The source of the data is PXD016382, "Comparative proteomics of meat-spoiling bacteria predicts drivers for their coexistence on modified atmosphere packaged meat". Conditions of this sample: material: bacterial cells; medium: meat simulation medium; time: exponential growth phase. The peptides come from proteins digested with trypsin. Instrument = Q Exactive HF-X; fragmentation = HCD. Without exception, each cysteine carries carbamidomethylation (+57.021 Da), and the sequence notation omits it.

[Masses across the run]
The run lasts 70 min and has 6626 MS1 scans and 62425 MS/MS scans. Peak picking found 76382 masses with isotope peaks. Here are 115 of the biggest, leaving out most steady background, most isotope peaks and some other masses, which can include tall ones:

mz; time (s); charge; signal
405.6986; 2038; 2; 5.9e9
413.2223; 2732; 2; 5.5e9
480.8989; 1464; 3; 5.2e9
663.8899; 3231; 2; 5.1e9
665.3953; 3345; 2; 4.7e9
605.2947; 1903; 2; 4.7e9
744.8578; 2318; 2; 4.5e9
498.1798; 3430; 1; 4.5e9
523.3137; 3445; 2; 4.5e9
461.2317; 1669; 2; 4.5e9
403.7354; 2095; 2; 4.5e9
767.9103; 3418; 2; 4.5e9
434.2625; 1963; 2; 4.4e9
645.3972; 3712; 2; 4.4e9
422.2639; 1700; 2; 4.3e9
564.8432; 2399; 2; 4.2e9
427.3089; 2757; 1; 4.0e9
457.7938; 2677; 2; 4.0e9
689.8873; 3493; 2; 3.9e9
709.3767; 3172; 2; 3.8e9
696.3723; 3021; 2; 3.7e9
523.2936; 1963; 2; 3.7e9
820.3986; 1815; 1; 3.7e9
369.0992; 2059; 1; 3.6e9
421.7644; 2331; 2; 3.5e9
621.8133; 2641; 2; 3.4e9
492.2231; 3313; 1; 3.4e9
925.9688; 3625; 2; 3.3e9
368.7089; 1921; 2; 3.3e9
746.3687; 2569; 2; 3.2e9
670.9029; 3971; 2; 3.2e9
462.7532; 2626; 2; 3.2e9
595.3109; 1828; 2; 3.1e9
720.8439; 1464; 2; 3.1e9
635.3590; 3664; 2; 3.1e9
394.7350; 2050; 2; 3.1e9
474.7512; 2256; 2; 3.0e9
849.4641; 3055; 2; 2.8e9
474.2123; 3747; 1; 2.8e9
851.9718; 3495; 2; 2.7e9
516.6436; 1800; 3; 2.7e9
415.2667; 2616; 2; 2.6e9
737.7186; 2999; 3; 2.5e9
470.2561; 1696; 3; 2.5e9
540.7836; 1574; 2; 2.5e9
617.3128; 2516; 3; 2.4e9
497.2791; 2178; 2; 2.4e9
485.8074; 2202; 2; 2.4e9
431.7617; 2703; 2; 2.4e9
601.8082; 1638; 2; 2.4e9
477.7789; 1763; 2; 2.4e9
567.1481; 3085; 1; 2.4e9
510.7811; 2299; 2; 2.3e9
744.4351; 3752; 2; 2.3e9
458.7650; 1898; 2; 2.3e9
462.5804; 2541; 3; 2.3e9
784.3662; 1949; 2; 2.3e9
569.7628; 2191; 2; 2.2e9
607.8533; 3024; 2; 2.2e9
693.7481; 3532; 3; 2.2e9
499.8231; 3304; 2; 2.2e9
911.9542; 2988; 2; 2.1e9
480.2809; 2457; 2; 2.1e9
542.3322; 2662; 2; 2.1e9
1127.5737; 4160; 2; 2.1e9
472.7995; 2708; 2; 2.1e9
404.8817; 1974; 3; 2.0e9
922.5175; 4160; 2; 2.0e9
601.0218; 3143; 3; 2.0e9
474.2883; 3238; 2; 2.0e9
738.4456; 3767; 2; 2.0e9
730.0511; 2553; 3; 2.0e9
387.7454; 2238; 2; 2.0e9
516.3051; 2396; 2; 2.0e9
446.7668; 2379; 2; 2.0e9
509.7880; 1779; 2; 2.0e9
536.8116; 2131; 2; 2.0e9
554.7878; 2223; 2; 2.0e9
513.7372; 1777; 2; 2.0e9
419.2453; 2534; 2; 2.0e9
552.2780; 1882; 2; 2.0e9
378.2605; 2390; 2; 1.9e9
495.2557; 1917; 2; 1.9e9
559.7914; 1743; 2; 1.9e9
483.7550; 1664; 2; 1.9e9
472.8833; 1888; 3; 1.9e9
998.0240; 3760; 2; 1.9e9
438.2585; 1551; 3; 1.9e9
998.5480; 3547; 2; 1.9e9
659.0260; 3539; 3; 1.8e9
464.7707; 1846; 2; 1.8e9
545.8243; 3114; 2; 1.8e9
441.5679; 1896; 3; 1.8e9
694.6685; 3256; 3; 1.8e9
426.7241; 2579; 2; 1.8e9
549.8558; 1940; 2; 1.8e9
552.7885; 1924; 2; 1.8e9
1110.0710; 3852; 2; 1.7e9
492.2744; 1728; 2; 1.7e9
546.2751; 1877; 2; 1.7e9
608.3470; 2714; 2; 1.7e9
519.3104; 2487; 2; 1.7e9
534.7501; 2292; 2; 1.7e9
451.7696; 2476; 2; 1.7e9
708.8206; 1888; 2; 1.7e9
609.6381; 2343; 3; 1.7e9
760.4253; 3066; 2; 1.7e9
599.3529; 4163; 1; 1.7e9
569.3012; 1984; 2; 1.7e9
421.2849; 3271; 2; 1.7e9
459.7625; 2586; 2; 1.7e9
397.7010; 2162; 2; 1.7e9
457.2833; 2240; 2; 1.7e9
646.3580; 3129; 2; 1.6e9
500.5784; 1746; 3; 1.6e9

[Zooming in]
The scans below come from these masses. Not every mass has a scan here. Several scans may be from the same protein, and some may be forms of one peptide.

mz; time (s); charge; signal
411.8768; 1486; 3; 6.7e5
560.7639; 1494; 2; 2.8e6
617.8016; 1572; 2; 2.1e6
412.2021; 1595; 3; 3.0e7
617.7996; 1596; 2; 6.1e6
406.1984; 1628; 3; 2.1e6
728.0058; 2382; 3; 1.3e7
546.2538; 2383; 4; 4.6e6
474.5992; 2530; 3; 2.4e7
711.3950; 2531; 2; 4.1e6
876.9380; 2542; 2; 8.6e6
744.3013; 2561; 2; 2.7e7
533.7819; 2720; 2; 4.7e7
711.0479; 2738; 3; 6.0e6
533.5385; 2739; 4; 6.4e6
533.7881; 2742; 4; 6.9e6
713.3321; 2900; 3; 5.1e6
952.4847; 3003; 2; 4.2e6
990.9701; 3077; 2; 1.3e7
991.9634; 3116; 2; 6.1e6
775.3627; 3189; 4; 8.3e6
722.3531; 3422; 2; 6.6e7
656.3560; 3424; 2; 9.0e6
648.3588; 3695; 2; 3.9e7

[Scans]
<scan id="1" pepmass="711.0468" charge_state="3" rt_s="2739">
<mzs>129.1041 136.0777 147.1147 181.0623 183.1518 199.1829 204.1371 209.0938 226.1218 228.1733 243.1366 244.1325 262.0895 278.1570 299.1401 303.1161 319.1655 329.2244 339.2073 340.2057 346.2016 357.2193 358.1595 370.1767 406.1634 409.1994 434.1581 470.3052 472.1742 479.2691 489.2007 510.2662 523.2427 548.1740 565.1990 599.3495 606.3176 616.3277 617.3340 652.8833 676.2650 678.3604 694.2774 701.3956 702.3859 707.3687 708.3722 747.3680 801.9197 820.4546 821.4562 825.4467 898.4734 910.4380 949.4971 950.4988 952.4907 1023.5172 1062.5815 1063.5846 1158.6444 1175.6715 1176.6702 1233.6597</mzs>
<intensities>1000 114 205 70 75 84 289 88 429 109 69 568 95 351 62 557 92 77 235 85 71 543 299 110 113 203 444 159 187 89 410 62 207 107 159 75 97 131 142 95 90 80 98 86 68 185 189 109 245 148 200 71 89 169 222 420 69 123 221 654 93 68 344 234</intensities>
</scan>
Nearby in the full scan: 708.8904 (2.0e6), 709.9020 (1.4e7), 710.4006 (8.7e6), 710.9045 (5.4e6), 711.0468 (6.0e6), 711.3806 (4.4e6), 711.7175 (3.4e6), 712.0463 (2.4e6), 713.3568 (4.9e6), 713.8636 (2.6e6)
Plausible peptides:
1. VKEATPSNAPILYMHGAFGK, probability 99%
Source protein: Anaerobic ribonucleoside-triphosphate reductase (nrdD, A0AAW9K2U6)
Annotation: 129.1041 (y1-H2O+), 357.2193 (b3+), 489.2007 (int(YMHG)), 204.1371 (y2+), 801.9197 (y15++), 339.2073 (b3-H2O+), 1233.6597 (y11+), 147.1147 (y1+), 910.4380 (y8+), 617.3340 (y11++), 616.3277 (y6+), 1023.5172 (y9+), 136.0777 (imm(Y)), 370.1767 (int(PSNA)), 747.3680 (y7+), 228.1733 (b2+), 898.4734 (b9+), 479.2691 (y5+), 329.2244 (a3+), 952.4907 (y18++), 299.1401 (int(PSN))

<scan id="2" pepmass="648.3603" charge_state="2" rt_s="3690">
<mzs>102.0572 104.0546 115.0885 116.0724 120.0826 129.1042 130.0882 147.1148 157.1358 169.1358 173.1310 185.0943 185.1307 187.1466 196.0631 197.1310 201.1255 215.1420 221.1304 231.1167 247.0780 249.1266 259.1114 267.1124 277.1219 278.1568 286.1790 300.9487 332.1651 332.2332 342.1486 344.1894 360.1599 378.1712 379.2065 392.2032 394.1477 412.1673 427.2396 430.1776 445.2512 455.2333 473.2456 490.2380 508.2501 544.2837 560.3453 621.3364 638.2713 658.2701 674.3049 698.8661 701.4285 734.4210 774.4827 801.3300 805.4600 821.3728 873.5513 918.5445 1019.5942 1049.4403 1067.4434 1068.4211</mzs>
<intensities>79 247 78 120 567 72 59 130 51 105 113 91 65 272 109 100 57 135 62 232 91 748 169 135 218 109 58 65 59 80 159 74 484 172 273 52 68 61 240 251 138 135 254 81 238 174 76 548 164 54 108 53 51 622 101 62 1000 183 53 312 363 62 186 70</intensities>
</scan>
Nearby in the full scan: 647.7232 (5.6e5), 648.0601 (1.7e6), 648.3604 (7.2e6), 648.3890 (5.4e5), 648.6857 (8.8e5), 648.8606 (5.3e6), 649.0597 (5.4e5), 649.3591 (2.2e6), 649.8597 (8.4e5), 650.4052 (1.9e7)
Plausible peptides:
1. EFTLAILETMK, probability 99%
Source protein: Anaerobic ribonucleoside-triphosphate reductase (nrdD, A0AAW9K2U6)
Annotation: 805.4600 (y7+), 249.1266 (a2+), 734.4210 (y6+), 120.0826 (imm(F)), 621.3364 (y5+), 360.1599 (b3-H2O+), 1019.5942 (y9+), 918.5445 (y8+), 379.2065 (y3+), 187.1466 (int(TL-CO)), 473.2456 (b4-H2O+), 104.0546 (imm(M)), 508.2501 (y4+), 277.1219 (b2+), 544.2837 (b5-H2O+), 378.1712 (b3+), 259.1114 (b2-H2O+), 215.1420 (int(TL)), 147.1148 (y1+), 278.1568 (y2+), 197.1310 (int(TL-H2O)), 490.2380 (y4-H2O+), 102.0572 (a1+), 129.1042 (y1-H2O+), 185.1307 (int(LA)), 130.0882 (y1-NH3+), 286.1790 (int(TLA)), 157.1358 (int(LA-CO))

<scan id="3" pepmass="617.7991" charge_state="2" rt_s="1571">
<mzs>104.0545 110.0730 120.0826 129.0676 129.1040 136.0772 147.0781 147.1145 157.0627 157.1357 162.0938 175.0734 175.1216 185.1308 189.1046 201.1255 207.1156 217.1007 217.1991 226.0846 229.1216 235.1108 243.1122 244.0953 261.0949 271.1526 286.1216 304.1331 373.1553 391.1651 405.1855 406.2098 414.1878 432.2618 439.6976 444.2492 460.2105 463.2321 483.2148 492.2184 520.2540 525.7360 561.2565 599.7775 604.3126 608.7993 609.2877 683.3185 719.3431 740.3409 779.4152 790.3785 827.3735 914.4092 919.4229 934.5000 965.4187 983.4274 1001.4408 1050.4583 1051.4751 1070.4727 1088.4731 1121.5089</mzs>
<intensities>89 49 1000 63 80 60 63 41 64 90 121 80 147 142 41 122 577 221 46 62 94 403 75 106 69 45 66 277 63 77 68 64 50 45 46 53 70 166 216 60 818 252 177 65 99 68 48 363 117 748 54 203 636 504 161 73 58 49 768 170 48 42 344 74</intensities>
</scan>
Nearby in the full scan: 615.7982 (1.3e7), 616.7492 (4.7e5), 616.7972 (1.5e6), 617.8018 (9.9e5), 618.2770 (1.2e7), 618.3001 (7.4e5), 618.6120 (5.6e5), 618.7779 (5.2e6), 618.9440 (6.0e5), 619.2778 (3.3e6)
Plausible peptides:
1. IAMEAN(+0.98)GDKER, probability 99%
Source protein: Anaerobic ribonucleoside-triphosphate reductase (nrdD, A0AAW9K2U6)
Annotation: 914.4092 (b9-NH3+), 525.7360 (y9++), 790.3785 (y7+), 561.2565 (y10++), 1050.4583 (y9+), 919.4229 (y8+), 175.1216 (y1+), 185.1308 (b2+), 719.3431 (y6+), 244.0953 (int(AN(+0.98)G)), 604.3126 (y5+), 157.1357 (a2+), 104.0545 (imm(M)), 1121.5089 (y10+), 460.2105 (y8++), 609.2877 (precursor-NH3++), 432.2618 (y3+)

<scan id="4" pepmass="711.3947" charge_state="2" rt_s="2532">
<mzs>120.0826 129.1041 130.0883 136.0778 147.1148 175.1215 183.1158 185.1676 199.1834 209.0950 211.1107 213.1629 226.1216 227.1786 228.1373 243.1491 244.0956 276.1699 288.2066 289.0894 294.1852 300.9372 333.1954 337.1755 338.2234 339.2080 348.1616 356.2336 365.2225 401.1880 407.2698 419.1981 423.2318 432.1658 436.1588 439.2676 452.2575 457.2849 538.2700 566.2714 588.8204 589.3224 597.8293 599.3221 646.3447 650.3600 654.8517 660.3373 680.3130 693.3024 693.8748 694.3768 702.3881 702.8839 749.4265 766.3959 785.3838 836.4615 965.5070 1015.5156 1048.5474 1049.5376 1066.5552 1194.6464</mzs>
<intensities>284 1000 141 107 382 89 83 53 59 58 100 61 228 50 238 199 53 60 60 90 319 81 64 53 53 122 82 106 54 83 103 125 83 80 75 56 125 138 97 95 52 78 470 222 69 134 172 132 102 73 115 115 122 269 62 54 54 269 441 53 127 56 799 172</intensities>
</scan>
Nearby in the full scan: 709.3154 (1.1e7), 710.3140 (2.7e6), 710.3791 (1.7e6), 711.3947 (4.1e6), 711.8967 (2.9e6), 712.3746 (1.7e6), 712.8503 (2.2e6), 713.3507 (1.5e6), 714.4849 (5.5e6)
Plausible peptides:
1. LNKTESVNELFK, probability 99%
Source protein: Anaerobic ribonucleoside-triphosphate reductase (nrdD, A0AAW9K2U6)
Annotation: 129.1041 (y1-H2O+), 1066.5552 (y9+), 597.8293 (y10++), 965.5070 (y8+), 147.1148 (y1+), 294.1852 (y2+), 120.0826 (imm(F)), 702.8839 (precursor-NH3++), 836.4615 (y7+), 228.1373 (b2+), 243.1491 (int(NK)), 654.8517 (y11++), 1194.6464 (y10+), 130.0883 (y1-NH3+), 457.2849 (b4+), 650.3600 (y5+), 1048.5474 (y9-H2O+), 339.2080 (b3-NH3+), 702.3881 (precursor-H2O++), 356.2336 (b3+), 407.2698 (y3+), 211.1107 (b2-NH3+), 646.3447 (y11-NH3++), 749.4265 (y6+), 439.2676 (b4-H2O+), 1049.5376 (y9-NH3+), 1015.5156 (b9+), 244.0956 (int(NE)), 338.2234 (b3-H2O+), 588.8204 (y10-H2O++)

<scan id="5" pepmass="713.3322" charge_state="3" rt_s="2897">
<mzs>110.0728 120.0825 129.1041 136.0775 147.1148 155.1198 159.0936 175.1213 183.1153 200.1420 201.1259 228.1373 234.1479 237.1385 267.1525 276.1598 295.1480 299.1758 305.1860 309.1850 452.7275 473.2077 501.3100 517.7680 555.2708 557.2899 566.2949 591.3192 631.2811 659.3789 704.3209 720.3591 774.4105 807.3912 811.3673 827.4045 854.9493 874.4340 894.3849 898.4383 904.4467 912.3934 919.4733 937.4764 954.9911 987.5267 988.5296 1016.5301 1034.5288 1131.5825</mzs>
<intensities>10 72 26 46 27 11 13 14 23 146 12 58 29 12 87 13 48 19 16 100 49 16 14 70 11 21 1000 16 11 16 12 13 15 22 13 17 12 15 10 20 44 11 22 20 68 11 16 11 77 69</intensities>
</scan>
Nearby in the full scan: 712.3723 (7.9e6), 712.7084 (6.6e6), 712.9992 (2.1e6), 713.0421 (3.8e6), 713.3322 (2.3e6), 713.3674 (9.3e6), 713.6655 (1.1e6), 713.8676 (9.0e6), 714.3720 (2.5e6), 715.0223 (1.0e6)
Plausible peptides:
1. YDYHFSVYGTPSESLTDR picked at isotope +1, probability 90%
Source protein: Anaerobic ribonucleoside-triphosphate reductase (nrdD, A0AAW9K2U6)
Annotation: 120.0825 (imm(F)), 452.7275 (y8++), 136.0775 (imm(Y)), 904.4467 (y8+), 807.3912 (y7+), 591.3192 (y5+), 175.1213 (y1+), 720.3591 (y6+), 912.3934 (b7+), 894.3849 (b7-H2O+), 110.0728 (imm(H))

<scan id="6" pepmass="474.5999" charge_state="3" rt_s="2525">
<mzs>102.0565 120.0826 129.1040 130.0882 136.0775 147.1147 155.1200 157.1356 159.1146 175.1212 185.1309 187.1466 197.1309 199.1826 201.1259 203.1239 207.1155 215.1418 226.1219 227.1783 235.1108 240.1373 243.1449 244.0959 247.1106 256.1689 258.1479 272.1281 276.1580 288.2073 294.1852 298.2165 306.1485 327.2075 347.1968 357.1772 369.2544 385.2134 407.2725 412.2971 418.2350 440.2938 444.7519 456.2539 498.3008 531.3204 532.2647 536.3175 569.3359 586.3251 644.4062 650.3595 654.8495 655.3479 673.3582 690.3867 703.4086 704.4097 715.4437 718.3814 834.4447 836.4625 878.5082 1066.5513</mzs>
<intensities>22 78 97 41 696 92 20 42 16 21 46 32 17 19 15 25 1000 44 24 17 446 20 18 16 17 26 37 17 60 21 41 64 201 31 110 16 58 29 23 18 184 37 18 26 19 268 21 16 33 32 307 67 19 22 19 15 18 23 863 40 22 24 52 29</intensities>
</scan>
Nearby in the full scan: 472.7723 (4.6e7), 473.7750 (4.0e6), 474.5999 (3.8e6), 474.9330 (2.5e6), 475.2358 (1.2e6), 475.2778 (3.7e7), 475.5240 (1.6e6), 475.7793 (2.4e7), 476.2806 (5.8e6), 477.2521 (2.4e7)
Same neutral mass as scan 4, in a different charge state and at about the same time. Shared peaks include scan 4's y1+, y2+, y3+, y5+, y7+, y9+ and y11++.
Plausible peptides:
1. LNKTESVNELFK, probability 90%
Source protein: Anaerobic ribonucleoside-triphosphate reductase (nrdD, A0AAW9K2U6)
Annotation: 129.1040 (y1-H2O+), 147.1147 (y1+), 120.0826 (imm(F)), 650.3595 (y5+), 130.0882 (y1-NH3+), 294.1852 (y2+), 586.3251 (b5+), 1066.5513 (y9+), 836.4625 (y7+), 407.2725 (y3+), 102.0565 (imm(E)), 655.3479 (b6-H2O+), 673.3582 (b6+), 654.8495 (y11++), 536.3175 (y4+)
Probably co-isolated: AYALLAAEK (2+, m/z 475.28): 235.1108 (b2+), 276.1580 (y2+), 306.1485 (b3+), 347.1968 (y3+), 418.2350 (y4+), 531.3204 (y5+), 644.4062 (y6+), 715.4437 (y7+), 878.5082 (y8+)

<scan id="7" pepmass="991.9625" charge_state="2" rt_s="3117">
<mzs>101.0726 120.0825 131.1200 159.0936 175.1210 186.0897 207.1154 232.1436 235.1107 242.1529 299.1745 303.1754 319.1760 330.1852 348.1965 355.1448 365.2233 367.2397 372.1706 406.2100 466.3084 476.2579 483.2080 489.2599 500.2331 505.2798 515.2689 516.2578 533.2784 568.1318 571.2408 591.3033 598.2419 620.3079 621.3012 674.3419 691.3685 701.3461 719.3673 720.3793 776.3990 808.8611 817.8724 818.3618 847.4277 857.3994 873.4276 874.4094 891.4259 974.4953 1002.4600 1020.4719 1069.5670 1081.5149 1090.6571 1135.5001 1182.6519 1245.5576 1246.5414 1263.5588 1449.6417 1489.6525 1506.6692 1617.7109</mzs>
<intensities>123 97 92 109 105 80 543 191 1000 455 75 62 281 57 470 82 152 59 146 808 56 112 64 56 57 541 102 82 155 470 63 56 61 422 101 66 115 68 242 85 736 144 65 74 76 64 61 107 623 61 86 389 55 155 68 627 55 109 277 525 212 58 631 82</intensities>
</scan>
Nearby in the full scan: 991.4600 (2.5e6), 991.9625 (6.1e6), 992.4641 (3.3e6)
Plausible peptides:
1. SFLQGWQDEN(+0.98)GVDVSSGR picked at isotope +1, probability 90%
Source protein: Anaerobic ribonucleoside-triphosphate reductase (nrdD, A0AAW9K2U6)
Annotation: 235.1107 (b2+), 406.2100 (y4+), 776.3990 (y8+), 1506.6692 (y14+), 1135.5001 (y11+), 891.4259 (y9+), 207.1154 (a2+), 505.2798 (y5+), 1263.5588 (y12+), 348.1965 (b3+), 242.1529 (int(LQ)), 620.3079 (y6+), 1020.4719 (y10+), 319.1760 (y3+), 1246.5414 (y12-NH3+), 1449.6417 (y13+), 232.1436 (y2+), 533.2784 (b5+), 372.1706 (int(QGW)), 808.8611 (y15-H2O++), 101.0726 (imm(Q)), 476.2579 (b4+), 1245.5576 (y12-H2O+), 159.0936 (imm(W)), 874.4094 (y16++), 175.1210 (y1+), 515.2689 (b5-H2O+), 120.0825 (imm(F)), 1002.4600 (y10-H2O+), 1617.7109 (y15-NH3+), 186.0897 (int(QG)), 847.4277 (b7+), 299.1745 (int(LQG)), 701.3461 (b6-H2O+), 817.8724 (y15++), 500.2331 (int(QGWQ)), 330.1852 (b3-H2O+)

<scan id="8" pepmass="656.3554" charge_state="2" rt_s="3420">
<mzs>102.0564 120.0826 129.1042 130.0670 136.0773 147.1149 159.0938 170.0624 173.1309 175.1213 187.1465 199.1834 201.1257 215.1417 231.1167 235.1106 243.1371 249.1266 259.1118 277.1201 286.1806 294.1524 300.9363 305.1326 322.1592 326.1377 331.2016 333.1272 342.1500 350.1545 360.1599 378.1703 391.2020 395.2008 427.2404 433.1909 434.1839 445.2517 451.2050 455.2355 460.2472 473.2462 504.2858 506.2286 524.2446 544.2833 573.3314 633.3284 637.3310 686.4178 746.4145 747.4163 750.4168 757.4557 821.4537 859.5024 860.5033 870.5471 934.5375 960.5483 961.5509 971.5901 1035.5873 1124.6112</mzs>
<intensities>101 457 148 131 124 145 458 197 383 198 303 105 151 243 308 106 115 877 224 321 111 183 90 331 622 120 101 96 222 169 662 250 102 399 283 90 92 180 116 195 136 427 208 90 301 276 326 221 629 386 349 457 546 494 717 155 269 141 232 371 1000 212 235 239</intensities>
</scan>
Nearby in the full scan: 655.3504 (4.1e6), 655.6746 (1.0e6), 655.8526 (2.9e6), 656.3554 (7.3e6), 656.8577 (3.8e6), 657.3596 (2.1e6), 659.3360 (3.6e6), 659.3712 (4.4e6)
Relative to scan 2, this peptide measures about 15.99 Da heavier. Shared peaks include that scan's b2+, b3+ and y1+. Shifted by that mass: that scan's y2+ to 294.1524, y3+ to 395.2008, y4+ to 524.2446, y5+ to 637.3310, y6+ to 750.4168.
Plausible peptides:
1. EFTLAILETM(+15.99)K, probability 99%
Source protein: Anaerobic ribonucleoside-triphosphate reductase (nrdD, A0AAW9K2U6)
Annotation: 249.1266 (a2+), 821.4537 (y7+), 360.1599 (b3-H2O+), 637.3310 (y5+), 750.4168 (y6+), 757.4557 (y7-CH4SO+), 120.0826 (imm(F)), 473.2462 (b4-H2O+), 395.2008 (y3+), 686.4178 (y6-CH4SO+), 573.3314 (y5-CH4SO+), 277.1201 (b2+), 524.2446 (y4+), 544.2833 (b5-H2O+), 378.1703 (b3+), 1035.5873 (y9+), 934.5375 (y8+), 259.1118 (b2-H2O+), 971.5901 (y9-CH4SO+), 294.1524 (y2+), 129.1042 (y1-H2O+), 147.1149 (y1+), 460.2472 (y4-CH4SO+), 286.1806 (int(TLA)), 331.2016 (y3-CH4SO+), 102.0564 (a1+), 506.2286 (y4-H2O+)

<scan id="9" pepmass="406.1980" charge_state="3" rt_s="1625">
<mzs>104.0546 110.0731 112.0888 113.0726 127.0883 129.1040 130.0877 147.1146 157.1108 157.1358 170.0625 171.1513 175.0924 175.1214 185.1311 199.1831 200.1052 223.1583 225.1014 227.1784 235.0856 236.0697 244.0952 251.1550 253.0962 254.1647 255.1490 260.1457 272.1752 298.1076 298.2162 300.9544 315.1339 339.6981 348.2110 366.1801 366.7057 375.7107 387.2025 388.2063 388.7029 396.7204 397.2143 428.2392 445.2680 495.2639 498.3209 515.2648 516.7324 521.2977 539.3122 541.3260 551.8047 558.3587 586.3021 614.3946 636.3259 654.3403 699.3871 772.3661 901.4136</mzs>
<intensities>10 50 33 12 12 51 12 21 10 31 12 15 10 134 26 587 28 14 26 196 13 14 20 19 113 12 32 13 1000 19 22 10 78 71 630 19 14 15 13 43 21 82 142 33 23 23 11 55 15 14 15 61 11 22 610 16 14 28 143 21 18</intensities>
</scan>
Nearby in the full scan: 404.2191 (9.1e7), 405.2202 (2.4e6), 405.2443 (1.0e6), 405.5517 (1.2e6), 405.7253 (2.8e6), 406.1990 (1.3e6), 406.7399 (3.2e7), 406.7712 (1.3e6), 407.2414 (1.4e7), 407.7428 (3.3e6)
Plausible peptides: no reliable match

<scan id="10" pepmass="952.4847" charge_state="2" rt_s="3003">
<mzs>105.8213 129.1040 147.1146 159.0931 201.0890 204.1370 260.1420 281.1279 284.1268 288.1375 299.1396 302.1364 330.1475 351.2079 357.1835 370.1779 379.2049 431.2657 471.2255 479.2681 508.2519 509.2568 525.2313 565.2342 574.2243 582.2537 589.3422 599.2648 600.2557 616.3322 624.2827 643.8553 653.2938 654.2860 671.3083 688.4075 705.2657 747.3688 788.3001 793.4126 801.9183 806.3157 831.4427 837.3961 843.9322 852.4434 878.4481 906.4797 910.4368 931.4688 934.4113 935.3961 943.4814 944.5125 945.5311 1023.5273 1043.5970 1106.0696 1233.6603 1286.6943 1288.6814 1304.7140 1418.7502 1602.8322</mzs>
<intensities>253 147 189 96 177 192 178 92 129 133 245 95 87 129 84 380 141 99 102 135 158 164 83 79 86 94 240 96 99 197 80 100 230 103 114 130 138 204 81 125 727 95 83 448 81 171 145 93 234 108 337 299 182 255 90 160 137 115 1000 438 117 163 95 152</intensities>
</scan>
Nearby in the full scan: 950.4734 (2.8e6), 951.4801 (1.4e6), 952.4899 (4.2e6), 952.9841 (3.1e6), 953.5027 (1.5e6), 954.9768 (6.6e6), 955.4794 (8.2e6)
Against scan 1, the neutral mass is about 227.16 Da lighter. The peaks in common include that scan's y2+, y5+, y6+, y7+, y8+, y9+, y11+ and y15++. Shifted by that mass: that scan's b9+ to 671.3083 (b7+ here).
Plausible peptides:
1. EATPSNAPILYMHGAFGK, probability 99%
Source protein: Anaerobic ribonucleoside-triphosphate reductase (nrdD, A0AAW9K2U6)
Annotation: 1233.6603 (y11+), 801.9183 (y15++), 370.1779 (int(PSNA)), 299.1396 (int(PSN)), 910.4368 (y8+), 653.2938 (b7-H2O+), 747.3688 (y7+), 616.3322 (y6+), 204.1370 (y2+), 147.1146 (y1+), 943.4814 (precursor-H2O++), 201.0890 (b2+), 852.4434 (y16++), 1023.5273 (y9+), 1602.8322 (y15+), 129.1040 (y1-H2O+), 479.2681 (y5+), 351.2079 (y3+), 284.1268 (b3-H2O+), 793.4126 (y15-NH3++), 671.3083 (b7+), 654.2860 (b7-NH3+), 302.1364 (b3+), 1418.7502 (y13+), 582.2537 (b6-H2O+), 281.1279 (int(PSN-H2O)), 357.1835 (int(ATPS)), 843.9322 (y16-NH3++)
Probably co-isolated: TWGGNTPCLEVVSAGVQK (2+, m/z 951.98): 288.1375 (b2+), 431.2657 (y4+), 589.3422 (y6+), 688.4075 (y7+), 1286.6943 (y12+)

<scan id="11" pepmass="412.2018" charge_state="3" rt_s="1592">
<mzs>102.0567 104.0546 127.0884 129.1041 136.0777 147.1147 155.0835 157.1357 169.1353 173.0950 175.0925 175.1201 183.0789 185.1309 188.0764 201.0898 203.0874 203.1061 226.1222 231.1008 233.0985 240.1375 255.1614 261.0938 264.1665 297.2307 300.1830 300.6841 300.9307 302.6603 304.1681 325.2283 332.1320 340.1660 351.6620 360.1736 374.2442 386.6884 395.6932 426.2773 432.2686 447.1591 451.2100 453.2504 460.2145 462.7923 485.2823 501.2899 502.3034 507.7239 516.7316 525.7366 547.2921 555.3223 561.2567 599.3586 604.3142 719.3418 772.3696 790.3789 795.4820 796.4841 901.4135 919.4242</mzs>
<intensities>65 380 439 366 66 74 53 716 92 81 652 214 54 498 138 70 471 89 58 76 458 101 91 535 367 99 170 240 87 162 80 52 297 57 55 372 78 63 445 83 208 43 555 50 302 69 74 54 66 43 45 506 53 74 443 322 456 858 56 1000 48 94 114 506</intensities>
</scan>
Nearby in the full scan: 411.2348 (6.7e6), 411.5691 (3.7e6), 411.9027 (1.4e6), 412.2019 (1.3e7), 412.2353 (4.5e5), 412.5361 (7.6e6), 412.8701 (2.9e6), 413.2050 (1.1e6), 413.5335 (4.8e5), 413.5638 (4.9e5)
The same neutral mass as scan 3, at another charge and at about the same time. Shared peaks include scan 3's y1+, y5+, y6+, y7+, y8+, y8++, y9++ and y10++.
Plausible peptides:
1. IAMEAN(+0.98)GDKER, probability 99%
Source protein: Anaerobic ribonucleoside-triphosphate reductase (nrdD, A0AAW9K2U6)
Annotation: 790.3789 (y7+), 719.3418 (y6+), 157.1357 (a2+), 175.0925 (int(AM-CO)), 451.2100 (y8-H2O++), 261.0938 (int(ME)), 525.7366 (y9++), 919.4242 (y8+), 185.1309 (b2+), 203.0874 (int(AM)), 233.0985 (int(ME-CO)), 604.3142 (y5+), 395.6932 (y7++), 561.2567 (y10++), 104.0546 (imm(M)), 360.1736 (y6++), 460.2145 (y8++), 332.1320 (int(AME)), 175.1201 (y1+), 302.6603 (y5++), 901.4135 (y8-H2O+), 173.0950 (int(EA-CO)), 304.1681 (y2+), 201.0898 (int(EA)), 102.0567 (imm(E)), 386.6884 (y7-H2O++), 772.3696 (y7-H2O+), 351.6620 (y6-NH3++), 183.0789 (int(EA-H2O)), 547.2921 (y4+), 516.7316 (y9-H2O++), 447.1591 (int(MEAN(+0.98)))

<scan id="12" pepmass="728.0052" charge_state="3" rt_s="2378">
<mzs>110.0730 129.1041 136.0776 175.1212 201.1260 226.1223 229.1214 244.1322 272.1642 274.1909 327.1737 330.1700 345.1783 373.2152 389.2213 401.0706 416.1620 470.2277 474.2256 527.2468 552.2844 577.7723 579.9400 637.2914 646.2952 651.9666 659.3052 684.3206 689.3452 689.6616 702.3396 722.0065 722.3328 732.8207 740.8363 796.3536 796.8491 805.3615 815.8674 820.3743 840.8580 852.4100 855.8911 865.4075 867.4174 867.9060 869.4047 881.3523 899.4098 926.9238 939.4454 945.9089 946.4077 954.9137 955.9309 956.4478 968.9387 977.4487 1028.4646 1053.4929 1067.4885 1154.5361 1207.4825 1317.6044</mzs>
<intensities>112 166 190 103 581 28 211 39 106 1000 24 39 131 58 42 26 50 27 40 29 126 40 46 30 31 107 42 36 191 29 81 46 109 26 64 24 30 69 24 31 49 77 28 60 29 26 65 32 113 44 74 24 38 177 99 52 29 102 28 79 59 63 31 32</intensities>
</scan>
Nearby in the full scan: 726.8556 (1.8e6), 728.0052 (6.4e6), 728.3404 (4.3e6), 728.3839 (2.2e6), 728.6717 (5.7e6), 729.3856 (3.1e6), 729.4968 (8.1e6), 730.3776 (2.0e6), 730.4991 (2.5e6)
Plausible peptides:
1. DITDKEYYTNSYHYDVR, probability 99%
Source protein: Anaerobic ribonucleoside-triphosphate reductase (nrdD, A0AAW9K2U6)
Annotation: 274.1909 (y2+), 201.1260 (a2+), 229.1214 (b2+), 689.3452 (y5+), 136.0776 (imm(Y)), 954.9137 (b15++), 345.1783 (y5++), 552.2844 (y4+), 110.0730 (imm(H)), 722.3328 (precursor-NH3+++), 651.9666 (y15+++), 175.1212 (y1+), 977.4487 (y15++), 702.3396 (b6+), 1053.4929 (y8+), 852.4100 (y6+), 939.4454 (y7+), 805.3615 (y12++), 869.4047 (y13++), 740.8363 (y11++), 1154.5361 (y9+), 865.4075 (b7+), 416.1620 (int(HYD)), 722.0065 (precursor-H2O+++), 926.9238 (y14++), 389.2213 (y3+), 659.3052 (y10++), 577.7723 (y9++), 474.2256 (int(TDKE)), 330.1700 (b3+), 244.1322 (int(DK)), 946.4077 (b15-NH3++), 1317.6044 (y10+), 796.8491 (y12-NH3++), 968.9387 (y15-NH3++), 689.6616 (y16+++), 527.2468 (y8++), 1028.4646 (b8+), 470.2277 (y7++), 815.8674 (b13++), 945.9089 (b15-H2O++), 796.3536 (y12-H2O++)

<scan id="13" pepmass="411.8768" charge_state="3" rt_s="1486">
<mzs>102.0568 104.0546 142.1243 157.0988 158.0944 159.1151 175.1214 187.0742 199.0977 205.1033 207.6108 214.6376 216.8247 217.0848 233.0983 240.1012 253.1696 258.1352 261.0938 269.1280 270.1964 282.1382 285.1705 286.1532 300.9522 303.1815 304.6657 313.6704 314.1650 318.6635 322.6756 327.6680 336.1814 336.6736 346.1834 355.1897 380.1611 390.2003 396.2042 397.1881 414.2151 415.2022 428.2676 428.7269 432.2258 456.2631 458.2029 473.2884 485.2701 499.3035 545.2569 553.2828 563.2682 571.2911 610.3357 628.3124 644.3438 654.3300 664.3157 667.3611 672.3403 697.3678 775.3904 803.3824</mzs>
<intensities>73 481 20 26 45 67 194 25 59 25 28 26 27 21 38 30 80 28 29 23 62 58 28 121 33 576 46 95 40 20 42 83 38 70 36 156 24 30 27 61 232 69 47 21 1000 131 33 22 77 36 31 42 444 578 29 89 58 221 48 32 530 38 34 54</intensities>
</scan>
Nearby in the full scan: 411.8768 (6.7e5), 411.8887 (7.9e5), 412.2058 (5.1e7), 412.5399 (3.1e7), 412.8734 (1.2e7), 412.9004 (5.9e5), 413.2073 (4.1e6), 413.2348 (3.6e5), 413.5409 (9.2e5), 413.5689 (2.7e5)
Plausible peptides:
1. IAMEANGDKER, probability 60%
Source protein: Anaerobic ribonucleoside-triphosphate reductase (nrdD, A0AAW9K2U6), if the peptide is right
Annotation: 104.0546 (imm(M)), 175.1214 (y1+), 286.1532 (y2-H2O+), 158.0944 (y1-NH3+)

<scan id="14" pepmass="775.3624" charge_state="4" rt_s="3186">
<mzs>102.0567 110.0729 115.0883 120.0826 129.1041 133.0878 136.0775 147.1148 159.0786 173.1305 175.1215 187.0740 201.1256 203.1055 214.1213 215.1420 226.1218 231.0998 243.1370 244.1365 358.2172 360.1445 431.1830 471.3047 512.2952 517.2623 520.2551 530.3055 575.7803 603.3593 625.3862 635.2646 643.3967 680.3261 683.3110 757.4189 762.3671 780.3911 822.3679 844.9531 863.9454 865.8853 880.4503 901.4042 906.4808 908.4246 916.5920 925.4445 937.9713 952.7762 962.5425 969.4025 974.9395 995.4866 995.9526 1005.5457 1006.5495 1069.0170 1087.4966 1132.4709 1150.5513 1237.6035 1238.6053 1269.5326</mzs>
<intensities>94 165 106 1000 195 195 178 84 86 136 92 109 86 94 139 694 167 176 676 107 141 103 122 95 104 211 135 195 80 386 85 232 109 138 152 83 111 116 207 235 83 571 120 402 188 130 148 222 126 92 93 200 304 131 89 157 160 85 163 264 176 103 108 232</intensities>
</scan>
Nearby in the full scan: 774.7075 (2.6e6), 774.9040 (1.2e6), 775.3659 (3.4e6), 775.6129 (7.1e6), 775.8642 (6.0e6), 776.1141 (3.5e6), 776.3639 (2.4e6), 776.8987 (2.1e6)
Plausible peptides:
1. LEFEKDYPQFASGGFIHYCEYPNMR, probability 99%
Source protein: Anaerobic ribonucleoside-triphosphate reductase (nrdD, A0AAW9K2U6)
Annotation: 120.0826 (imm(F)), 215.1420 (a2+), 243.1370 (b2+), 865.8853 (y14++), 901.4042 (y15++), 974.9395 (y16++), 1132.4709 (y8+), 635.2646 (y9++), 1269.5326 (y9+), 925.4445 (b7+), 517.2623 (y4+), 822.3679 (y13++), 969.4025 (y7+), 136.0775 (imm(Y)), 1150.5513 (b9+), 226.1218 (int(PQ)), 110.0729 (imm(H)), 1087.4966 (y18++), 680.3261 (y5+), 102.0567 (imm(E)), 952.7762 (y23+++), 175.1215 (y1+), 159.0786 (int(AS)), 575.7803 (b9++)
Probably co-isolated: TEEALVNQDAFALK (2+, m/z 774.91): 147.1148 (y1+), 231.0998 (b2+), 360.1445 (b3+), 431.1830 (b4+), 906.4808 (y8+), 1005.5457 (y9+)

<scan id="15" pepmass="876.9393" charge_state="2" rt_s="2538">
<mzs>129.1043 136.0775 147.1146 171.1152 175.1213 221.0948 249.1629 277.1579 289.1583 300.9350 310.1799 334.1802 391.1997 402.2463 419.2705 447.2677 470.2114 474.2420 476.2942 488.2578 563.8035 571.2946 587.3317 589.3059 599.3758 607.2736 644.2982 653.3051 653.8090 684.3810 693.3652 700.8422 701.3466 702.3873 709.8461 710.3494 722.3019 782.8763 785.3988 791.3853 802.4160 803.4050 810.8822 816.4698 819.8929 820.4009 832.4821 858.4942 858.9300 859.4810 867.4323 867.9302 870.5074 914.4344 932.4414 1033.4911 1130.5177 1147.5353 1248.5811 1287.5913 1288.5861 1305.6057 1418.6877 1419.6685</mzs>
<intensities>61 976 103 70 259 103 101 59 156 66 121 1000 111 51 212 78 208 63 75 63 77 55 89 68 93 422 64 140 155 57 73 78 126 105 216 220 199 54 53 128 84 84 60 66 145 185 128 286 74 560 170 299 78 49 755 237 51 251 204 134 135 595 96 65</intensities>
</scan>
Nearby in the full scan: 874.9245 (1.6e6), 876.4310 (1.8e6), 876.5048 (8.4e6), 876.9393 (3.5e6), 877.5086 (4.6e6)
Plausible peptides:
1. IGYLGTNTPIDHCYK picked at isotope +1, probability 99%
Source protein: Anaerobic ribonucleoside-triphosphate reductase (nrdD, A0AAW9K2U6)
Annotation: 334.1802 (b3+), 136.0775 (imm(Y)), 932.4414 (y7+), 1305.6057 (y11+), 607.2736 (y4+), 867.9302 (precursor-NH3++), 1147.5353 (y9+), 1033.4911 (y8+), 710.3494 (y12++ 13C), 709.8461 (y12++), 419.2705 (a4+), 470.2114 (y3+), 1248.5811 (y10+), 722.3019 (y5+), 820.4009 (y14++ 13C), 867.4323 (precursor-H2O++), 653.8090 (y11++ 13C), 819.8929 (y14++), 653.3051 (y11++), 1288.5861 (y11-NH3+), 1287.5913 (y11-H2O+), 791.3853 (y13++), 701.3466 (y12-H2O++ 13C), 310.1799 (y2+), 391.1997 (int(GYLG)), 221.0948 (int(GY)), 147.1146 (y1+), 249.1629 (int(YL-CO)), 1418.6877 (y12+), 587.3317 (b6-H2O+), 802.4160 (b8-H2O+), 803.4050 (b8-NH3+), 700.8422 (y12-H2O++), 447.2677 (b4+), 171.1152 (b2+), 644.2982 (y11-H2O++), 129.1043 (y1-H2O+), 810.8822 (y14-H2O++), 277.1579 (int(YL)), 1130.5177 (y9-NH3+), 914.4344 (y7-H2O+)

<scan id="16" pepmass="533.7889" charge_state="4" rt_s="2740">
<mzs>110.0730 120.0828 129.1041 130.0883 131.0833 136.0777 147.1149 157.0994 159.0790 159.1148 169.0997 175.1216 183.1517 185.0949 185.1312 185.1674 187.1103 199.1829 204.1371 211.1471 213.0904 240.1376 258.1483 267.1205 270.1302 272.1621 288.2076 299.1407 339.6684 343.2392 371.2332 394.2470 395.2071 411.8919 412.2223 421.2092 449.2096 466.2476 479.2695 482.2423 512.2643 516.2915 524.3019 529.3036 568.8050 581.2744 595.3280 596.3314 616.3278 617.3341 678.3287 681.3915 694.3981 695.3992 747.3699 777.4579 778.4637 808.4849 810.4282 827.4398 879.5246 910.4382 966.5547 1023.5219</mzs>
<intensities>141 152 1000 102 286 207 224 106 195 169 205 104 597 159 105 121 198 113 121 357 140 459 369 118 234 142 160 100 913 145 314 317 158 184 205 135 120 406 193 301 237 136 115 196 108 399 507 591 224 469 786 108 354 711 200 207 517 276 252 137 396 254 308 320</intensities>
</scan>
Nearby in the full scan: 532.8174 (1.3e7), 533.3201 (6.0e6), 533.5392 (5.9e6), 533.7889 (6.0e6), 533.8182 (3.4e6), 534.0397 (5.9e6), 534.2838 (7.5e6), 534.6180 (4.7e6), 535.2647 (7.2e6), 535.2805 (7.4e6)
Plausible peptides:
1. VKEATPSNAPILYMHGAFGK picked at isotope +1, probability 99%
Source protein: Anaerobic ribonucleoside-triphosphate reductase (nrdD, A0AAW9K2U6)
Annotation: 129.1041 (y1-H2O+), 617.3341 (y11++), 240.1376 (y5++), 211.1471 (b2-NH3+), 1023.5219 (y9+), 910.4382 (y8+), 512.2643 (y9++), 147.1149 (y1+), 616.3278 (y6+), 136.0777 (imm(Y)), 412.2223 (y11+++ 13C), 747.3699 (y7+), 187.1103 (y2-NH3+), 529.3036 (b5+), 479.2695 (y5+), 411.8919 (y11+++), 120.0828 (imm(F)), 110.0730 (imm(H)), 827.4398 (b8+), 204.1371 (y2+), 568.8050 (y10++), 130.0883 (y1-NH3+), 299.1407 (int(PSN))

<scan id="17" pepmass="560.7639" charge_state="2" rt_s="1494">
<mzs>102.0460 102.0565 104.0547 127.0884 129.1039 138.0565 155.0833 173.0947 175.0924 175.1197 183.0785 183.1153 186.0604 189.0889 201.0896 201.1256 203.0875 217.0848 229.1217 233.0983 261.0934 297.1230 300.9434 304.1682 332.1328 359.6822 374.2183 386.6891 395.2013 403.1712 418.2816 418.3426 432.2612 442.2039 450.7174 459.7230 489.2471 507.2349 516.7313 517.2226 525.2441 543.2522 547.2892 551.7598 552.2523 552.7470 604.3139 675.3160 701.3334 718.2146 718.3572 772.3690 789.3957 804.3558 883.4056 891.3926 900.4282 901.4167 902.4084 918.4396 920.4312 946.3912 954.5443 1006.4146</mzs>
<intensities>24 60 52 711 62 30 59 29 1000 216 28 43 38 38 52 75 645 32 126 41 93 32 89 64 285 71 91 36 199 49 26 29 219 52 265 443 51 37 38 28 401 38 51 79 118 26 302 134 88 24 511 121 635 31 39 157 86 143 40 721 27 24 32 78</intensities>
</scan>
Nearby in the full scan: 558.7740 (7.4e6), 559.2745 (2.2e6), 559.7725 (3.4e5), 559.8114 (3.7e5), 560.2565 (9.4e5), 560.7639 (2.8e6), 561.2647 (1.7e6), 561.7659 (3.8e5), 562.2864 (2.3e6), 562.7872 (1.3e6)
Against scan 11, this peptide measures about 114.07 Da lighter. The peaks in common include scan 11's y1+, y2+, y4+ and y5+.
Plausible peptides:
1. AMEANGDKER, probability 99%
Source protein: Anaerobic ribonucleoside-triphosphate reductase (nrdD, A0AAW9K2U6)
Annotation: 175.0924 (a2+), 918.4396 (y8+), 203.0875 (b2+), 789.3957 (y7+), 718.3572 (y6+), 459.7230 (y8++), 525.2441 (y9++), 604.3139 (y5+), 332.1328 (b3+), 450.7174 (y8-H2O++), 432.2612 (y3+), 175.1197 (y1+), 395.2013 (y7++), 901.4167 (y8-NH3+), 772.3690 (y7-NH3+), 552.2523 (precursor-NH3++), 261.0934 (int(ME)), 701.3334 (y6-NH3+), 900.4282 (y8-H2O+), 551.7598 (precursor-H2O++), 359.6822 (y6++), 304.1682 (y2+), 102.0565 (imm(E)), 104.0547 (imm(M)), 201.0896 (int(EA)), 547.2892 (y4+), 403.1712 (b4+), 233.0983 (int(ME-CO)), 516.7313 (y9-NH3++), 386.6891 (y7-NH3++), 173.0947 (int(EA-CO)), 183.0785 (int(EA-H2O))

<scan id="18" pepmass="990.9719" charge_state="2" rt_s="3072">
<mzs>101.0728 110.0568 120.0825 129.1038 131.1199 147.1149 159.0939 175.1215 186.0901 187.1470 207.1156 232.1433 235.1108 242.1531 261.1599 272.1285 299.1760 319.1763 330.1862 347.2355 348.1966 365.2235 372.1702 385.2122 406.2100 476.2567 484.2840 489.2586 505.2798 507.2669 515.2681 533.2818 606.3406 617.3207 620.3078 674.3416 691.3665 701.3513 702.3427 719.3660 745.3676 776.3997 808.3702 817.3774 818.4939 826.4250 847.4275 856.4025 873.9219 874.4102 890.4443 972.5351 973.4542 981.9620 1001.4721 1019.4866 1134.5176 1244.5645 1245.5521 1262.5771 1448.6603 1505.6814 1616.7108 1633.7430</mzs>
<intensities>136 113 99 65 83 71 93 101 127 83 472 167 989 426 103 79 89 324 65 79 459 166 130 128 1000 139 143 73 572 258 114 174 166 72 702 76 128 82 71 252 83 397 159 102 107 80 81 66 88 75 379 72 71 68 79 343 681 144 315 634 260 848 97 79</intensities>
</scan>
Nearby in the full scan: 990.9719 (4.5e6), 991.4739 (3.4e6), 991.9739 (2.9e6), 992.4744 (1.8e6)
Plausible peptides:
1. SFLQGWQDENGVDVSSGR, probability 99%
Source protein: Anaerobic ribonucleoside-triphosphate reductase (nrdD, A0AAW9K2U6)
Annotation: 406.2100 (y4+), 235.1108 (b2+), 1505.6814 (y14+), 620.3078 (y6+), 1134.5176 (y11+), 1262.5771 (y12+), 505.2798 (y5+), 207.1156 (a2+), 348.1966 (b3+), 242.1531 (int(LQ)), 776.3997 (y8+), 890.4443 (y9+), 1019.4866 (y10+), 319.1763 (y3+), 1245.5521 (y12-NH3+), 1448.6603 (y13+), 719.3660 (b6+), 533.2818 (b5+), 232.1433 (y2+), 808.3702 (y15-H2O++), 1244.5645 (y12-H2O+), 476.2567 (b4+), 101.0728 (imm(Q)), 372.1702 (int(QGW)), 691.3665 (a6+), 186.0901 (int(QG)), 515.2681 (b5-H2O+), 817.3774 (y15++), 175.1215 (y1+), 120.0825 (imm(F)), 1616.7108 (y15-NH3+), 159.0939 (imm(W)), 299.1760 (int(LQG)), 873.9219 (y16++), 701.3513 (b6-H2O+), 847.4275 (b7+), 272.1285 (int(GVD)), 1001.4721 (y10-H2O+), 1633.7430 (y15+), 981.9620 (precursor-H2O++), 330.1862 (b3-H2O+)

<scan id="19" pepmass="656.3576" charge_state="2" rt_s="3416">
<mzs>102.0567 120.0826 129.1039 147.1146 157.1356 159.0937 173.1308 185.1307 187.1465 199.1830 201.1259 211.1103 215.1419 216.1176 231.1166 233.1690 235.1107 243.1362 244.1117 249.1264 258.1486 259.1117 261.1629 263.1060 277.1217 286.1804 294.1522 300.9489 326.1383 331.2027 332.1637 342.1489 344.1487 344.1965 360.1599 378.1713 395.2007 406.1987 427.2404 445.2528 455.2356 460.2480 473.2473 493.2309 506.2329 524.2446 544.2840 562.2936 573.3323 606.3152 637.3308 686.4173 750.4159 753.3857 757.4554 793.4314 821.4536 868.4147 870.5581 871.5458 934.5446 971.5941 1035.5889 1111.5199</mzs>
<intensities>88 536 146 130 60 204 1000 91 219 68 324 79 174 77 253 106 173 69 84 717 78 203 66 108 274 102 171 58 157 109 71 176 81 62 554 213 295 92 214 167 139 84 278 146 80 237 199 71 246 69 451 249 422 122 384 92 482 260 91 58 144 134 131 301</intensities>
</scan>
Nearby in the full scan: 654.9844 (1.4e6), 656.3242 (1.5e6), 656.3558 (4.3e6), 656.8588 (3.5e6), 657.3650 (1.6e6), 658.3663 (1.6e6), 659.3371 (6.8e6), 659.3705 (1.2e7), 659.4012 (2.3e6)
The same precursor as scan 8 and at about the same time. The peaks in common include scan 8's y2+, y3+, y4+, y5+, y6+, y7+, y8+ and y9+.
Plausible peptides:
1. EFTLAILETM(+15.99)K, probability 99%
Source protein: Anaerobic ribonucleoside-triphosphate reductase (nrdD, A0AAW9K2U6)
Annotation: 249.1264 (a2+), 360.1599 (b3-H2O+), 120.0826 (imm(F)), 821.4536 (y7+), 637.3308 (y5+), 750.4159 (y6+), 757.4554 (y7-CH4SO+), 395.2007 (y3+), 473.2473 (b4-H2O+), 277.1217 (b2+), 686.4173 (y6-CH4SO+), 573.3323 (y5-CH4SO+), 524.2446 (y4+), 187.1465 (int(TL-CO)), 378.1713 (b3+), 259.1117 (b2-H2O+), 544.2840 (b5-H2O+), 215.1419 (int(TL)), 294.1522 (y2+), 129.1039 (y1-H2O+), 934.5446 (y8+), 971.5941 (y9-CH4SO+), 1035.5889 (y9+), 147.1146 (y1+), 331.2027 (y3-CH4SO+), 286.1804 (int(TLA)), 185.1307 (int(LA)), 102.0567 (a1+), 460.2480 (y4-CH4SO+), 506.2329 (y4-H2O+), 562.2936 (b5+), 243.1362 (int(LE)), 157.1356 (int(LA-CO))
Probably co-isolated: SLGWDFLSSGDK (2+, m/z 656.32): 201.1259 (b2+), 258.1486 (b3+), 406.1987 (y4+), 493.2309 (y5+), 606.3152 (y6+), 753.3857 (y7+), 868.4147 (y8+), 1111.5199 (y10+)

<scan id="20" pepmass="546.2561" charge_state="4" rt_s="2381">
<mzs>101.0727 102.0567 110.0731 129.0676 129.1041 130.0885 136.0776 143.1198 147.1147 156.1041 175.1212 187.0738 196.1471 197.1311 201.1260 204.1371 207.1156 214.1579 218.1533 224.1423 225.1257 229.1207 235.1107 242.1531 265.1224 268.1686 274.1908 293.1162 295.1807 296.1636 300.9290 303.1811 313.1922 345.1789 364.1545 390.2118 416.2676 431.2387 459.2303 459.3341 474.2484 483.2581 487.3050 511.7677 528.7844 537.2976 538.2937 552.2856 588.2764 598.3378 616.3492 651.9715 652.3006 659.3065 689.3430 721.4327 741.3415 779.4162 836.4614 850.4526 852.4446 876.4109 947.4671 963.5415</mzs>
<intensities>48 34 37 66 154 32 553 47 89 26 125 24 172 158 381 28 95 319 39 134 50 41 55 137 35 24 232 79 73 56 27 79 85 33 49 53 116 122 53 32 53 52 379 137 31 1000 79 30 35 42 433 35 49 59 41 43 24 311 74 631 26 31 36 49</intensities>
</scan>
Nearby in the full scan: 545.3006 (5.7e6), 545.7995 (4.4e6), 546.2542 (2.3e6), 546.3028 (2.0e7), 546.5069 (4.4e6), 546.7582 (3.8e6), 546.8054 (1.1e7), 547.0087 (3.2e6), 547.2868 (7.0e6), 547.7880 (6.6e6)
Same neutral mass as scan 12, at another charge and at about the same time. Recurring here: scan 12's b2+, y1+, y2+, y4+, y5+, y5++, y10++ and y15+++.
Plausible peptides:
1. DITDKEYYTNSYHYDVR, probability 90%
Source protein: Anaerobic ribonucleoside-triphosphate reductase (nrdD, A0AAW9K2U6)
Annotation: 136.0776 (imm(Y)), 201.1260 (a2+), 274.1908 (y2+), 175.1212 (y1+), 659.3065 (y10++), 652.3006 (y15+++ 13C), 229.1207 (b2+), 689.3430 (y5+), 110.0731 (imm(H)), 651.9715 (y15+++), 102.0567 (imm(E)), 345.1789 (y5++), 552.2856 (y4+)

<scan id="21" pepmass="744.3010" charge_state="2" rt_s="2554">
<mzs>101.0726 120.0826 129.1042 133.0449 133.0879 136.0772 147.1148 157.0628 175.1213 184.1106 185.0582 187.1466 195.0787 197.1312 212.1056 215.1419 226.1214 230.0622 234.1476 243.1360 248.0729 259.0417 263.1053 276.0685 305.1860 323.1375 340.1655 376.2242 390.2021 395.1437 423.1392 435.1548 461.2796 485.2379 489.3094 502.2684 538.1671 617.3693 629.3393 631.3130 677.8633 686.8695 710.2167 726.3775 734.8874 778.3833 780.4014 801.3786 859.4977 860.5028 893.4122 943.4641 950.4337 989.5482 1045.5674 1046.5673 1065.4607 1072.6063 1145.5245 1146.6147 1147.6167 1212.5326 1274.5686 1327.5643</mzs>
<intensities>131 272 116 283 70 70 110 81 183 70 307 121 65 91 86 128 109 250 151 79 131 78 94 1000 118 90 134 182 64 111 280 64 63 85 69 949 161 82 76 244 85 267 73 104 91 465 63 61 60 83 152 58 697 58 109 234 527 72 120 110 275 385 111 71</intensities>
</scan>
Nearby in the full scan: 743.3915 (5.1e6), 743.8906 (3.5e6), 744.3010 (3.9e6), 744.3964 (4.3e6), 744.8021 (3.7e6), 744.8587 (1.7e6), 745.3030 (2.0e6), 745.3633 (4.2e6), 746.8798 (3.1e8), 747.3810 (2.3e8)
Plausible peptides:
1. CDFDGDFEPTER, probability 99%
Source protein: Anaerobic ribonucleoside-triphosphate reductase (nrdD, A0AAW9K2U6)
Annotation: 276.0685 (b2+), 502.2684 (y4+), 950.4337 (y8+), 1065.4607 (y9+), 778.3833 (y6+), 1212.5326 (y10+), 133.0449 (a1+), 423.1392 (b3+), 120.0826 (imm(F)), 631.3130 (y5+), 175.1213 (y1+), 538.1671 (b4+), 893.4122 (y7+), 248.0729 (a2+), 395.1437 (a3+), 263.1053 (int(DF)), 485.2379 (y4-NH3+), 710.2167 (b6+), 1327.5643 (y11+), 435.1548 (int(DFDG))

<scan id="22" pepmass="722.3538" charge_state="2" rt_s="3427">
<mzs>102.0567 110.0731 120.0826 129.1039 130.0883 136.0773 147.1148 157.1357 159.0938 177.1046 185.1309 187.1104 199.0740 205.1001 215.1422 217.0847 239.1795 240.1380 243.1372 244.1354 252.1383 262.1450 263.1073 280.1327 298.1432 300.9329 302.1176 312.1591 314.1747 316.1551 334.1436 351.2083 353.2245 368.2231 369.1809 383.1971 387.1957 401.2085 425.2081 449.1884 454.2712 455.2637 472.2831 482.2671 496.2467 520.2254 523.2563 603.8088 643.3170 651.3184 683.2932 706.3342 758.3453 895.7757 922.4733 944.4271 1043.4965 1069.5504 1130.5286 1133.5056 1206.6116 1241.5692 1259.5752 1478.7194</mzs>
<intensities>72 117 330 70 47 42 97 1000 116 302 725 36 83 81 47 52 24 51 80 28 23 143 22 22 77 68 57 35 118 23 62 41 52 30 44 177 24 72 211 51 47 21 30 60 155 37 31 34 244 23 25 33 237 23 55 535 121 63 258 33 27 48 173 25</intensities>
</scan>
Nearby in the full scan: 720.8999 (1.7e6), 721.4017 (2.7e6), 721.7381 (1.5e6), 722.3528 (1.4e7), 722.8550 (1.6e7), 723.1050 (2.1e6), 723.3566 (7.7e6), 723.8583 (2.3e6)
Plausible peptides:
1. ALESVWDFAYDK, probability 99%
Source protein: Anaerobic ribonucleoside-triphosphate reductase (nrdD, A0AAW9K2U6)
Annotation: 157.1357 (a2+), 185.1309 (b2+), 944.4271 (y7+), 120.0826 (imm(F)), 1130.5286 (y9+), 643.3170 (y5+), 758.3453 (y6+), 425.2081 (y3+), 383.1971 (b4-H2O+), 1259.5752 (y10+), 496.2467 (y4+), 262.1450 (y2+), 1043.4965 (y8+), 314.1747 (b3+), 159.0938 (imm(W)), 147.1148 (y1+), 199.0740 (int(ES-H2O)), 243.1372 (int(LE)), 298.1432 (int(ESV-H2O)), 401.2085 (b4+), 102.0567 (imm(E)), 129.1039 (y1-H2O+), 334.1436 (int(DFA)), 482.2671 (b5-H2O+), 302.1176 (int(WD)), 217.0847 (int(ES)), 449.1884 (int(WDF)), 1241.5692 (y10-H2O+), 130.0883 (y1-NH3+), 215.1422 (int(LE-CO)), 136.0773 (imm(Y)), 520.2254 (int(WDFA)), 187.1104 (int(SV)), 244.1354 (y2-H2O+), 316.1551 (int(ESV)), 263.1073 (int(DF))

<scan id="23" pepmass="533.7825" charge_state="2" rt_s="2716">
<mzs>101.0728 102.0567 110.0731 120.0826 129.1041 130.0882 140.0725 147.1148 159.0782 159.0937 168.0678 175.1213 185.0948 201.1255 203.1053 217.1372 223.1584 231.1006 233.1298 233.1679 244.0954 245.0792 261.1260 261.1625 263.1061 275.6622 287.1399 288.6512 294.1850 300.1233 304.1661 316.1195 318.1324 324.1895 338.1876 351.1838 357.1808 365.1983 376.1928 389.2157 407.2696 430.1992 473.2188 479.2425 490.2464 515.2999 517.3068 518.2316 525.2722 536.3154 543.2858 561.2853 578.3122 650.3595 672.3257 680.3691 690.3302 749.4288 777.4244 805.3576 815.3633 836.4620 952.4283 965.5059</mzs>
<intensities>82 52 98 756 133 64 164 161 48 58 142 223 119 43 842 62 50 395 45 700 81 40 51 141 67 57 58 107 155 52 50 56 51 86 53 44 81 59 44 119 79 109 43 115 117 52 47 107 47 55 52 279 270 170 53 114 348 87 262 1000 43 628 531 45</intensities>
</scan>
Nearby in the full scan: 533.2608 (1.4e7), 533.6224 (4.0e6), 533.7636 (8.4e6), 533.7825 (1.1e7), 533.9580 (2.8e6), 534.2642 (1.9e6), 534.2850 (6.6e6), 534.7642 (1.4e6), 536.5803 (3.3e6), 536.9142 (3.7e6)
Against scan 4, this peptide measures about 355.22 Da lighter. Recurring here: that scan's y1+, y2+, y3+, y5+, y6+, y7+ and y8+.
Plausible peptides:
1. TESVNELFK, probability 99%
Source protein: Anaerobic ribonucleoside-triphosphate reductase (nrdD, A0AAW9K2U6)
Annotation: 203.1053 (a2+), 120.0826 (imm(F)), 836.4620 (y7+), 231.1006 (b2+), 650.3595 (y5+), 147.1148 (y1+), 294.1850 (y2+), 129.1041 (y1-H2O+), 430.1992 (int(ESVN)), 749.4288 (y6+), 357.1808 (int(NEL)), 407.2696 (y3+), 130.0882 (y1-NH3+), 536.3154 (y4+), 102.0567 (imm(E)), 300.1233 (b3-H2O+), 318.1324 (b3+), 525.2722 (precursor-NH3++), 965.5059 (y8+)
Probably co-isolated: IFDEAWER (2+, m/z 533.26): 175.1213 (y1+), 261.1625 (b2+), 304.1661 (y2+), 376.1928 (b3+), 490.2464 (y3+), 561.2853 (y4+), 690.3302 (y5+), 805.3576 (y6+), 952.4283 (y7+)

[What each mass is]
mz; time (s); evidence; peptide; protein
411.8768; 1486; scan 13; IAMEANGDKER (uncertain); nrdD, if the peptide is right
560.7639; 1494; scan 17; AMEANGDKER; nrdD
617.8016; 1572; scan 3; IAMEAN(+0.98)GDKER; nrdD
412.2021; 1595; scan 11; IAMEAN(+0.98)GDKER; nrdD
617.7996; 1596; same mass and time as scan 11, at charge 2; IAMEAN(+0.98)GDKER; nrdD
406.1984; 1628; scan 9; not assigned; -
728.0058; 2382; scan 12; DITDKEYYTNSYHYDVR; nrdD
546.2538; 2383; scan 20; DITDKEYYTNSYHYDVR; nrdD
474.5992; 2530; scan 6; LNKTESVNELFK; nrdD
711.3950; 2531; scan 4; LNKTESVNELFK; nrdD
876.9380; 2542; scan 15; IGYLGTNTPIDHCYK picked at isotope +1; nrdD
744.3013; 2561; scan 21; CDFDGDFEPTER; nrdD
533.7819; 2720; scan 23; TESVNELFK; nrdD
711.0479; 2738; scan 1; VKEATPSNAPILYMHGAFGK; nrdD
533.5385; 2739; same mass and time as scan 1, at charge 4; VKEATPSNAPILYMHGAFGK; nrdD
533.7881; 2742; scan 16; VKEATPSNAPILYMHGAFGK picked at isotope +1; nrdD
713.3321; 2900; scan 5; YDYHFSVYGTPSESLTDR picked at isotope +1; nrdD
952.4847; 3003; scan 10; EATPSNAPILYMHGAFGK; nrdD
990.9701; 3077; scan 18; SFLQGWQDENGVDVSSGR; nrdD
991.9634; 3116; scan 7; SFLQGWQDEN(+0.98)GVDVSSGR picked at isotope +1; nrdD
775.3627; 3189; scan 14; LEFEKDYPQFASGGFIHYCEYPNMR; nrdD
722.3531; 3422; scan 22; ALESVWDFAYDK; nrdD
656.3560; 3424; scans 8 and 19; EFTLAILETM(+15.99)K; nrdD
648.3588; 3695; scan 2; EFTLAILETMK; nrdD

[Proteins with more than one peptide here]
- Scans 1, 2, 3, 4, 5, 6, 7, 8, 10, 11, 12, 14, 15, 16, 17, 18, 19, 20, 21, 22 and 23: 14 peptides of Anaerobic ribonucleoside-triphosphate reductase (nrdD, A0AAW9K2U6). These scans cover residues 410-427, 440-450, 473-492, 494-505, 538-548, 558-575, 589-605, 614-638 and 643-681 of its 730 residues. Scan 13 may belong here too.